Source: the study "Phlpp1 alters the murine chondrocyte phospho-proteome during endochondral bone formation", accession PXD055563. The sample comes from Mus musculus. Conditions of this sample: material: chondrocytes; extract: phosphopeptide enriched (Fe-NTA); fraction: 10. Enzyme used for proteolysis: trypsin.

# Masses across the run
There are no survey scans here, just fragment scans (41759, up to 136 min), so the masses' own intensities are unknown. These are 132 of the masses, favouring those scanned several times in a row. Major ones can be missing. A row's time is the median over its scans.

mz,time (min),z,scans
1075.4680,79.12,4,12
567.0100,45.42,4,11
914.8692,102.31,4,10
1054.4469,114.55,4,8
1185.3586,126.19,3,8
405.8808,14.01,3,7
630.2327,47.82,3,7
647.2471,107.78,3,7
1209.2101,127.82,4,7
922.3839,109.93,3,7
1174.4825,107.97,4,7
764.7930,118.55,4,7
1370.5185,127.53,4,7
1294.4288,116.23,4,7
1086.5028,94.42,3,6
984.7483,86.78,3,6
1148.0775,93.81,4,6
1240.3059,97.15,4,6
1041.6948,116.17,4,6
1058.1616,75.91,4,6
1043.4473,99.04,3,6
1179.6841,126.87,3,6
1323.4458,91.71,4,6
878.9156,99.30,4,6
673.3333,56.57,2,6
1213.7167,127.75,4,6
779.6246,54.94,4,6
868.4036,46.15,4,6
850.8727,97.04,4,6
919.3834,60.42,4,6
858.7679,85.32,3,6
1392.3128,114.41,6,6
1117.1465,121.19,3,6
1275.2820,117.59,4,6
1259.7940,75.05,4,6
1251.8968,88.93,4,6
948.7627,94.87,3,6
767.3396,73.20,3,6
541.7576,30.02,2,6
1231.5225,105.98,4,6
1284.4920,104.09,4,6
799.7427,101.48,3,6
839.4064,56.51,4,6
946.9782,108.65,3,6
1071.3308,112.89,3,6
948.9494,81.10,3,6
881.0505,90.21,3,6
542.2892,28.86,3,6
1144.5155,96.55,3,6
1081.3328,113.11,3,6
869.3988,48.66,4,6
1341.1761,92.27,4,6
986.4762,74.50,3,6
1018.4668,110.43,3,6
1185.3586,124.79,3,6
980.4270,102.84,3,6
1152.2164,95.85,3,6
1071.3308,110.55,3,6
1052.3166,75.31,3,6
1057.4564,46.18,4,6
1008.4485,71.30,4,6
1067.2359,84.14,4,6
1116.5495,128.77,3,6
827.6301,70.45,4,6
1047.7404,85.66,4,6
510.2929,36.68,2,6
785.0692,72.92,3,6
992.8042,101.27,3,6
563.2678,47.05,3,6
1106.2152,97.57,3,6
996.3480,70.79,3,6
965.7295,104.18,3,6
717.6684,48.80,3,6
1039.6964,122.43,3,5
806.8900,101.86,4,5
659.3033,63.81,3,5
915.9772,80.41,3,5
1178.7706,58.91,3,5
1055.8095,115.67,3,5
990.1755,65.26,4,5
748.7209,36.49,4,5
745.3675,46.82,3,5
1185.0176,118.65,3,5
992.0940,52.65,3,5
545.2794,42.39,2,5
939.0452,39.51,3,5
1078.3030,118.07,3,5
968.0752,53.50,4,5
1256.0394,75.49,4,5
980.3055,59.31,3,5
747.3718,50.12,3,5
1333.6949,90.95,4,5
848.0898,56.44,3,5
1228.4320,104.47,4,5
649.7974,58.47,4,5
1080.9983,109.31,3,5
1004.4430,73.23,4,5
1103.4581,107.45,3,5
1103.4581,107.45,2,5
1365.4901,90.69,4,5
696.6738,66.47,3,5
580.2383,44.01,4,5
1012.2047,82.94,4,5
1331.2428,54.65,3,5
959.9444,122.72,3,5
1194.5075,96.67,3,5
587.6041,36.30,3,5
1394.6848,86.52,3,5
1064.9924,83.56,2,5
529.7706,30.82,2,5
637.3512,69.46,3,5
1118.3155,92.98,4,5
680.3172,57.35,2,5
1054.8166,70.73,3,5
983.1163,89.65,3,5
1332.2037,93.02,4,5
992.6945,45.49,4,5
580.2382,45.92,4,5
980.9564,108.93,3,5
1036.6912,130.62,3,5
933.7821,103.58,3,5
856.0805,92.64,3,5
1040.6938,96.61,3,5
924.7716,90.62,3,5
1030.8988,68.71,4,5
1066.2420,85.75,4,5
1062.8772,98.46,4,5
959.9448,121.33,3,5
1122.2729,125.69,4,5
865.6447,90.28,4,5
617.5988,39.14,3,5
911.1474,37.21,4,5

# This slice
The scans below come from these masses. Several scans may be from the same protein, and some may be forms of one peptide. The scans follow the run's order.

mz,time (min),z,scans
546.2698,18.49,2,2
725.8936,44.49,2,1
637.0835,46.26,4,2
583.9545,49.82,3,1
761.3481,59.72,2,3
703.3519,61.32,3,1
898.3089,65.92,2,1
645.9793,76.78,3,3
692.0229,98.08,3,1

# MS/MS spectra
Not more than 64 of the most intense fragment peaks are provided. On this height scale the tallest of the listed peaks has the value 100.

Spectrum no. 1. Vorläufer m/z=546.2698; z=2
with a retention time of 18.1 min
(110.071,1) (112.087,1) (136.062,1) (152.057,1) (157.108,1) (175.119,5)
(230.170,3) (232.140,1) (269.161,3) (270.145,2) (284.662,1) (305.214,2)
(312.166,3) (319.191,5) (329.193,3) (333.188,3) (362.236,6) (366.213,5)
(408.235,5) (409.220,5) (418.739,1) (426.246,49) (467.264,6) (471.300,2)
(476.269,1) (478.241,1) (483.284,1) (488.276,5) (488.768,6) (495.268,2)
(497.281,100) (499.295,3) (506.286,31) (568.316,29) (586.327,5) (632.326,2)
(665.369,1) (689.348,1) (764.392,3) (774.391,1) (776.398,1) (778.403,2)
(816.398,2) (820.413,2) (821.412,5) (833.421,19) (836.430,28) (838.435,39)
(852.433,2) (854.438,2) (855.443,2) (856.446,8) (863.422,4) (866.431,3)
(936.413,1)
Fragment matches: 175.119 (y1); 232.140 (y2); 329.193 (y3); 426.246 (y4); 362.236 (b1); 499.295 (b2); 157.108 (y1-H2O); 312.166 (y3-NH3); 408.235 (y4-H2O); 409.220 (y4-NH3); 495.268 (y5-H3PO4); 632.326 (y6-H3PO4); 568.316 (b3-H3PO4); 665.369 (b4-H3PO4); 333.188 (b4-H3PO4++); 471.300 (a2); 497.281 (p-H3PO4++); 110.071 (Imm-H); 112.087 (Imm-R-NH3); 305.214 (whole tag)
Shortlist:
1. [+304.2071]-GHS[+79.9663]PPGR | 99%
Protein: Pecanex-like protein 3 (Pcnx3, Q8VI59)

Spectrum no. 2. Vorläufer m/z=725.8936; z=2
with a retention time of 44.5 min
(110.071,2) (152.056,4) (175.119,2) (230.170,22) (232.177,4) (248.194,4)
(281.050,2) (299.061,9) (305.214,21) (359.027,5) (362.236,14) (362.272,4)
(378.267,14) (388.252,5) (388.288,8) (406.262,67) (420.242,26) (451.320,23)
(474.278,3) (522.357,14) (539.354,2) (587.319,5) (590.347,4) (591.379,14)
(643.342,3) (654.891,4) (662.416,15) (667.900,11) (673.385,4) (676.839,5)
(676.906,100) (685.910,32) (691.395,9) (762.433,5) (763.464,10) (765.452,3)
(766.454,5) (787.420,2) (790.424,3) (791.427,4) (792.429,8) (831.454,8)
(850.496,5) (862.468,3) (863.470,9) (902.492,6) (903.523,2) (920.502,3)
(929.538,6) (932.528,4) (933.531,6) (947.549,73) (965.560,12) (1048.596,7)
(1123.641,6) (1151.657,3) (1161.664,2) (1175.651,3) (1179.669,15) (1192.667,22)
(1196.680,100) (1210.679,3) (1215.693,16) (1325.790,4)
Fragment matches: 451.320 (y1); 522.357 (y2); 406.262 (b1); 590.347 (b3); 691.395 (b4); 762.433 (b5); 591.379 (y3-H3PO4); 662.416 (y4-H3PO4); 763.464 (y5-H3PO4); 850.496 (y6-H3PO4); 947.549 (y7-H3PO4); 474.278 (y7-H3PO4++); 673.385 (b4-H2O); 831.454 (b6-H3PO4); 902.492 (b7-H3PO4); 378.267 (a1); 676.906 (p-H3PO4++); 305.214 (whole tag)
Shortlist:
1. [+304.2071]-TPSTAS[+79.9663]AK[+304.2071] | 99%
Protein: Pecanex-like protein 3 (Pcnx3, Q8VI59)

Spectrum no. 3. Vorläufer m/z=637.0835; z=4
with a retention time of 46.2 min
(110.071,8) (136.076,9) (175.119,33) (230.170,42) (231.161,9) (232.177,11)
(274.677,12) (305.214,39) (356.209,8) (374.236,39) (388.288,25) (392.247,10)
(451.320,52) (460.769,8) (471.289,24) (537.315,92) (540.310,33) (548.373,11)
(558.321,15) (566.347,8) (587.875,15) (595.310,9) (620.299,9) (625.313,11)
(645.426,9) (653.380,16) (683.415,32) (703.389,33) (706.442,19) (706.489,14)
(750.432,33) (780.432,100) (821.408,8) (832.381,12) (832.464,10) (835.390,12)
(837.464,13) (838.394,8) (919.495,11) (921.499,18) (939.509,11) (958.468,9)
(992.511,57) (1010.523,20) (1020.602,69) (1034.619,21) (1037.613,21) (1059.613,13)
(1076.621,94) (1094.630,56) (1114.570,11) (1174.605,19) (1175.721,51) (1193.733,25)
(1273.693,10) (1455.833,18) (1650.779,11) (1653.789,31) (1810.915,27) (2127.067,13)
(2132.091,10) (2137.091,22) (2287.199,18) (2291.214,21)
Fragment matches: 451.320 (y1); 566.347 (y2); 653.380 (y3); 750.432 (y4); 837.464 (y5); 1455.833 (y8); 231.161 (b1++); 274.677 (b2++); 356.209 (b3++); 780.432 (b4-H3PO4); 992.511 (b6-H3PO4); 683.415 (a3); 136.076 (Imm-Y); 305.214 (whole tag)
Shortlist:
1. [+304.2071]-RSYS[+79.9663]PDGK[+304.2071]ESPSDK[+304.2071] | 98%
Protein: Matrin-3 (Matr3, Q8K310)

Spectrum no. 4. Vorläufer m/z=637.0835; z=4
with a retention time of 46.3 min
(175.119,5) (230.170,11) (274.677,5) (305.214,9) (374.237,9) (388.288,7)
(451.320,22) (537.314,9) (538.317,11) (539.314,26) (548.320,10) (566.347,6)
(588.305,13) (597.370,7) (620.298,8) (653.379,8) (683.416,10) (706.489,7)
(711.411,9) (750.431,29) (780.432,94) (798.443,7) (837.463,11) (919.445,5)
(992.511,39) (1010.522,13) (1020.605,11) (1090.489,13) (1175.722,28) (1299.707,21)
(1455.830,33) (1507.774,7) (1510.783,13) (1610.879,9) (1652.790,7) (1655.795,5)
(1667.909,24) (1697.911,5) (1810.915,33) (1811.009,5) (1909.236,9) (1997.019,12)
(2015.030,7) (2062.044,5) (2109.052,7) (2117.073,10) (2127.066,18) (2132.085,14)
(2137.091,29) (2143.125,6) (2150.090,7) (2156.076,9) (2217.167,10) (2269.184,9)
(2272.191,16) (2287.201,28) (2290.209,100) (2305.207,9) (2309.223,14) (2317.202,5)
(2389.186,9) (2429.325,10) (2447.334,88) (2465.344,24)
Same precursor as scan 3 and at about the same time. Shared peaks include scan 3's b2++, y1, y2, y3, y4, y5 and y8.
Fragment matches: 451.320 (y1); 566.347 (y2); 653.379 (y3); 750.431 (y4); 837.463 (y5); 1455.830 (y8); 1667.909 (y10); 274.677 (b2++); 711.411 (b3); 1090.489 (b6); 780.432 (b4-H3PO4); 992.511 (b6-H3PO4); 1610.879 (b9-H3PO4); 1697.911 (b10-H3PO4); 1997.019 (b13-H3PO4); 683.416 (a3); 305.214 (whole tag)
Shortlist:
1. [+304.2071]-RSYS[+79.9663]PDGK[+304.2071]ESPSDK[+304.2071] | 95%
Protein: Matrin-3 (Matr3, Q8K310)

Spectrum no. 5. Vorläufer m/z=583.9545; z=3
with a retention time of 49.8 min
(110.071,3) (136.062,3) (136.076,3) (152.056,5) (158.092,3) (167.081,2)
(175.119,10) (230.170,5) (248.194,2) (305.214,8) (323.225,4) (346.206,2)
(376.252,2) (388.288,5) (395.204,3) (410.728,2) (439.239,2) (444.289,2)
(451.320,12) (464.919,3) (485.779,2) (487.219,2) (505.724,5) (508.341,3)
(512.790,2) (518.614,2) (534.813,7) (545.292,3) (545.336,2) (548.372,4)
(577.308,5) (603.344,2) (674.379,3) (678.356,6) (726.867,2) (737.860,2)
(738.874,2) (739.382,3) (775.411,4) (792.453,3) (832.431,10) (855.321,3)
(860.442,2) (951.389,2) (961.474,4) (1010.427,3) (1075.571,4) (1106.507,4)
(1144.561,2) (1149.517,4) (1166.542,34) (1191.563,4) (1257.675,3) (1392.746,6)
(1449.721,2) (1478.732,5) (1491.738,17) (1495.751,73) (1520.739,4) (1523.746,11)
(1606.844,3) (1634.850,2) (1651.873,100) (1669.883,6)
Fragment matches: 175.119 (y1); 395.204 (y3); 346.206 (b3++); 410.728 (b4++); 439.239 (b5++); 1075.571 (b7); 158.092 (y1-NH3); 577.308 (y5-H3PO4); 678.356 (y6-H3PO4); 775.411 (y7-H3PO4); 832.431 (y8-H3PO4); 961.474 (y9-H3PO4); 1191.563 (y11-H3PO4); 545.336 (b2-NH3); 674.379 (b3-NH3); 860.442 (b5-NH3); 1257.675 (b9-H3PO4); 739.382 (b11-H3PO4++); 136.076 (Imm-Y); 305.214 (whole tag)
Shortlist:
1. [+304.2071]-RTEEGPTLS[+79.9663]YGR | 99%
Protein: Matrin-3 (Matr3, Q8K310)

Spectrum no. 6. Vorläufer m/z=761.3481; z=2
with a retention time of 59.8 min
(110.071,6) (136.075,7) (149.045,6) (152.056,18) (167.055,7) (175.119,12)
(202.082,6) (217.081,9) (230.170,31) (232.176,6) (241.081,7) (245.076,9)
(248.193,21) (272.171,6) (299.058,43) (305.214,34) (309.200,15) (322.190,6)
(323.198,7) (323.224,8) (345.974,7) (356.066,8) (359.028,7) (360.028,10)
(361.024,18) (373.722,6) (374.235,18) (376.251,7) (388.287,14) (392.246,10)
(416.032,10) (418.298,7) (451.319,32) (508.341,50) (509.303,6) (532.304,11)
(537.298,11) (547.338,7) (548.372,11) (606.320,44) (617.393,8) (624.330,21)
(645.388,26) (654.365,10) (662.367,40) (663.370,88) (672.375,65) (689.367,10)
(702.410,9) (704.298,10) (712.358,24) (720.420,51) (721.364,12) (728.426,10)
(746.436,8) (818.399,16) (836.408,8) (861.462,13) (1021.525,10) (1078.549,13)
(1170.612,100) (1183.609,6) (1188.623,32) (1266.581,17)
Fragment matches: 451.319 (y1); 508.341 (y2); 720.420 (y4); 702.410 (y4-H2O); 537.298 (b2-H3PO4); 704.298 (b3-H3PO4); 712.358 (p-H3PO4++); 136.075 (Imm-Y); 305.214 (whole tag)
Shortlist:
1. [+304.2071]-S[+79.9663]YS[+79.9663]PDGK[+304.2071] | 65%
2. [+304.2071]-SY[+79.9663]S[+79.9663]PDGK[+304.2071] | 30%
The site of the modification is ambiguous.
Protein: Matrin-3 (Matr3, Q8K310)

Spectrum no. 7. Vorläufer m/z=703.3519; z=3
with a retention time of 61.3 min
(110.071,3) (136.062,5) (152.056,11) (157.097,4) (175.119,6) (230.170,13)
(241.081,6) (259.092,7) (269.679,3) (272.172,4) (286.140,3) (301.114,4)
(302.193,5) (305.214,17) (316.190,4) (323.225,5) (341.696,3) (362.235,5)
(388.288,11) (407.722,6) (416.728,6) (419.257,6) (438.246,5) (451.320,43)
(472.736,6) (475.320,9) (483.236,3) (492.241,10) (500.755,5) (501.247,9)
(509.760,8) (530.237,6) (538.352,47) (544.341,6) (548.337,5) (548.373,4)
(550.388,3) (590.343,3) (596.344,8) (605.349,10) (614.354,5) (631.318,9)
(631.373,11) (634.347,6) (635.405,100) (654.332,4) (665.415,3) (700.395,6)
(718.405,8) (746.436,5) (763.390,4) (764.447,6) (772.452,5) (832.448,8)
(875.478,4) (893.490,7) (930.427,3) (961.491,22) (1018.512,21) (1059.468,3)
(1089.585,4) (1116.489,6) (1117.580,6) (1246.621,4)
Fragment matches: 451.320 (y1); 538.352 (y2); 269.679 (y2++); 635.405 (y3); 764.447 (y4); 893.490 (y5); 362.235 (b1); 475.320 (b2); 930.427 (b6); 1059.468 (b7); 1116.489 (b8); 746.436 (y4-H2O); 875.478 (y5-H2O); 438.246 (y5-H2O++); 544.341 (b3-H3PO4); 631.373 (b4-H3PO4); 718.405 (b5-H3PO4); 832.448 (b6-H3PO4); 961.491 (b7-H3PO4); 1018.512 (b8-H3PO4); 1117.580 (b9-H3PO4); 1246.621 (b10-H3PO4); 157.097 (int. GV); 241.081 (int. EE-H2O); 259.092 (int. EE); 286.140 (int. EGV); 301.114 (int. NEG); 305.214 (whole tag)
Shortlist:
1. [+304.2071]-GIS[+79.9663]SSNEGVEEPSK[+304.2071] | 75%
2. [+304.2071]-GISS[+79.9663]SNEGVEEPSK[+304.2071] | 20%
The site of the modification is ambiguous.
Protein: CDKN2A-interacting protein (Cdkn2aip, Q8BI72)

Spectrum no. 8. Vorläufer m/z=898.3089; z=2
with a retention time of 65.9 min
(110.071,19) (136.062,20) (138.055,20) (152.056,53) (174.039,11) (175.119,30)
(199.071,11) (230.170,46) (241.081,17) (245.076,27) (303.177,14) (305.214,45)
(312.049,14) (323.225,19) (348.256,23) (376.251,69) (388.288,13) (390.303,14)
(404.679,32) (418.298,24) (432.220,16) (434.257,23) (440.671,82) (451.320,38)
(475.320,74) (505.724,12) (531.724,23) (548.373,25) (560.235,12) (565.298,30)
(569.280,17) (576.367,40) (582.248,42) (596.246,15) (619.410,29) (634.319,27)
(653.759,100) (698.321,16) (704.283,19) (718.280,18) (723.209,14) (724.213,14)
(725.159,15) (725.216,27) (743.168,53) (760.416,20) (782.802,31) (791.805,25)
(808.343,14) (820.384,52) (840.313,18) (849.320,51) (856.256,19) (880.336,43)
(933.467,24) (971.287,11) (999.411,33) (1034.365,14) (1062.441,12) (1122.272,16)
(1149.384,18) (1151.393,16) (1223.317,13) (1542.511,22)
Fragment matches: nothing assigned
Shortlist: not identified

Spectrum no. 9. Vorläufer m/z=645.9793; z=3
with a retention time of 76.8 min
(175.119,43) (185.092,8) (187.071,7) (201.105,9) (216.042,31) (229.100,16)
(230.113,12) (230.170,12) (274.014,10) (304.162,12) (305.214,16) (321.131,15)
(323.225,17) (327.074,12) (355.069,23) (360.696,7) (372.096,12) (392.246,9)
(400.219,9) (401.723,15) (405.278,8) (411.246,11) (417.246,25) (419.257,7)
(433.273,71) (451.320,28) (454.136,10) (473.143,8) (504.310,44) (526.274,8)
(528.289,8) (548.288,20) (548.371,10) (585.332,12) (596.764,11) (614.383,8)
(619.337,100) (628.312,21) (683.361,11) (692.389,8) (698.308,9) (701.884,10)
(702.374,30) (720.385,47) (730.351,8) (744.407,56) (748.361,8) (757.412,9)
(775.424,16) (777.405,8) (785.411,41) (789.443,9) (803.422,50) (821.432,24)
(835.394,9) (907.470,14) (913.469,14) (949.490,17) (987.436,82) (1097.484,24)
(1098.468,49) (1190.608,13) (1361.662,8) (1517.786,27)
Fragment matches: 175.119 (y1); 304.162 (y2); 417.246 (y3); 548.288 (y4); 744.407 (y6); 987.436 (y7); 433.273 (b1); 504.310 (b2); 619.337 (b3); 720.385 (b4); 821.432 (b5); 949.490 (b6); 400.219 (y3-NH3); 628.312 (y5-NH3); 1097.484 (y8-H2O); 1098.468 (y8-NH3); 702.374 (b4-H2O); 803.422 (b5-H2O); 405.278 (a1); 692.389 (a4); 187.071 (int. AD); 201.105 (int. PM-CO); 229.100 (int. PM); 230.113 (int. TQ); 372.096 (int. QY[+79.9663]); 473.143 (int. TQY[+79.9663]); 216.042 (Imm-Y(ph)); 305.214 (whole tag)
Shortlist:
1. [+304.2071]-QADTTQY[+79.9663]VPMLER | 99%
Protein: Platelet-derived growth factor receptor alpha (Pdgfra, P26618)

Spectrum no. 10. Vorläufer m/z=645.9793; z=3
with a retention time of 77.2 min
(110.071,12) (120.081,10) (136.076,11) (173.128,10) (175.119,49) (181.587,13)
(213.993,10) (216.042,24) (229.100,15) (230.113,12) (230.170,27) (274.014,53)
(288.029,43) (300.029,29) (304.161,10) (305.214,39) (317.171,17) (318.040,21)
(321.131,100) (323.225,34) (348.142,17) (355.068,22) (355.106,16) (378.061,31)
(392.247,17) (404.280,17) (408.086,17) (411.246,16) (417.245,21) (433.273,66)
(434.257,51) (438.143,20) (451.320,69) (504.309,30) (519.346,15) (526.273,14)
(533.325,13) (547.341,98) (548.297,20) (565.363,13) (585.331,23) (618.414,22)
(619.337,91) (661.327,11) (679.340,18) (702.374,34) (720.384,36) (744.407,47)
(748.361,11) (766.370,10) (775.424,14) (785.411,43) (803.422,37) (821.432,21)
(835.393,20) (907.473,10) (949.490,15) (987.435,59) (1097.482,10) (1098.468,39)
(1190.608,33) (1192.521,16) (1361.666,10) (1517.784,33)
The same precursor as scan 9 and at about the same time. Recurring here: scan 9's b4, b5, b6, y1, y2, y3, y6 and y7.
Fragment matches: 175.119 (y1); 304.161 (y2); 417.245 (y3); 744.407 (y6); 987.435 (y7); 433.273 (b1); 504.309 (b2); 619.337 (b3); 720.384 (b4); 821.432 (b5); 949.490 (b6); 1192.521 (b7); 1097.482 (y8-H2O); 1098.468 (y8-NH3); 702.374 (b4-H2O); 803.422 (b5-H2O); 136.076 (Imm-Y); 216.042 (Imm-Y(ph)); 305.214 (whole tag)
Shortlist:
1. [+304.2071]-QADTTQY[+79.9663]VPMLER | 99%
Protein: Platelet-derived growth factor receptor alpha (Pdgfra, P26618)

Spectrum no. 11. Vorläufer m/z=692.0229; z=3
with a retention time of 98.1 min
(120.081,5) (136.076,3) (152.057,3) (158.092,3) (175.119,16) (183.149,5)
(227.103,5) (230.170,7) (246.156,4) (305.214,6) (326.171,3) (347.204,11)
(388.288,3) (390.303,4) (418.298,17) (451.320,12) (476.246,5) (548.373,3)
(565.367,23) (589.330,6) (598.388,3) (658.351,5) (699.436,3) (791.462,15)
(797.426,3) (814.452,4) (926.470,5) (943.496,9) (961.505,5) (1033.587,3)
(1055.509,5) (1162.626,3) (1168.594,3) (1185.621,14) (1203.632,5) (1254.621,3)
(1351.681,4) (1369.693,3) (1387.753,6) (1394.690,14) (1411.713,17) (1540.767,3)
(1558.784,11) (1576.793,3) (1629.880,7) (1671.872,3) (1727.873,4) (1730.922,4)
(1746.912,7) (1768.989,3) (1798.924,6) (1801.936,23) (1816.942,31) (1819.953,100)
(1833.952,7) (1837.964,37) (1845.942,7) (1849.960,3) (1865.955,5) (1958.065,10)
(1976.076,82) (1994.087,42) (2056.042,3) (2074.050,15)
Fragment matches: 175.119 (y1); 246.156 (y2); 347.204 (y3); 476.246 (y4); 589.330 (y5); 418.298 (b1); 565.367 (b2); 791.462 (b4); 1033.587 (b6); 1162.626 (b7); 158.092 (y1-NH3); 658.351 (y6-H3PO4); 814.452 (y7-H3PO4); 943.496 (y8-H3PO4); 1185.621 (y10-H3PO4); 1411.713 (y12-H3PO4); 1558.784 (y13-H3PO4); 1387.753 (b9-H3PO4); 1629.880 (b11-H3PO4); 1730.922 (b12-H3PO4); 390.303 (a1); 2074.050 (p); 120.081 (Imm-F); 305.214 (whole tag)
Shortlist:
1. [+304.2071]-LFPELEERS[+79.9663]LETAR | 99%
Protein: Pecanex-like protein 3 (Pcnx3, Q8VI59)

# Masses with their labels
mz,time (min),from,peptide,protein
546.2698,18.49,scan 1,[+304.2071]-GHS[+79.9663]PPGR,Pcnx3
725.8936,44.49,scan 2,[+304.2071]-TPSTAS[+79.9663]AK[+304.2071],Pcnx3
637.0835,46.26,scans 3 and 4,[+304.2071]-RSYS[+79.9663]PDGK[+304.2071]ESPSDK[+304.2071],Matr3
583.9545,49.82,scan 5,[+304.2071]-RTEEGPTLS[+79.9663]YGR,Matr3
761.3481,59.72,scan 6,[+304.2071]-S[+79.9663]YS[+79.9663]PDGK[+304.2071] (site uncertain),Matr3
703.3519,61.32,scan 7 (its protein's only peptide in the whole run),[+304.2071]-GIS[+79.9663]SSNEGVEEPSK[+304.2071] (site uncertain),Cdkn2aip (rests on one peptide)
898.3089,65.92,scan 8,unlabelled,-
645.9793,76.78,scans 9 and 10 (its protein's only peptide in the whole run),[+304.2071]-QADTTQY[+79.9663]VPMLER,Pdgfra (rests on one peptide)
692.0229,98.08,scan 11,[+304.2071]-LFPELEERS[+79.9663]LETAR,Pcnx3

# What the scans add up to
- Scans 1, 2 and 11: 3 peptides of Pecanex-like protein 3 (Pcnx3, Q8VI59). These scans cover residues 400-406, 491-498 and 1017-1030 of its 2028 residues.
- Scans 3, 4, 5 and 6: 3 peptides of Matrin-3 (Matr3, Q8K310). These scans cover residues 149-160 and 595-608 of its 846 residues.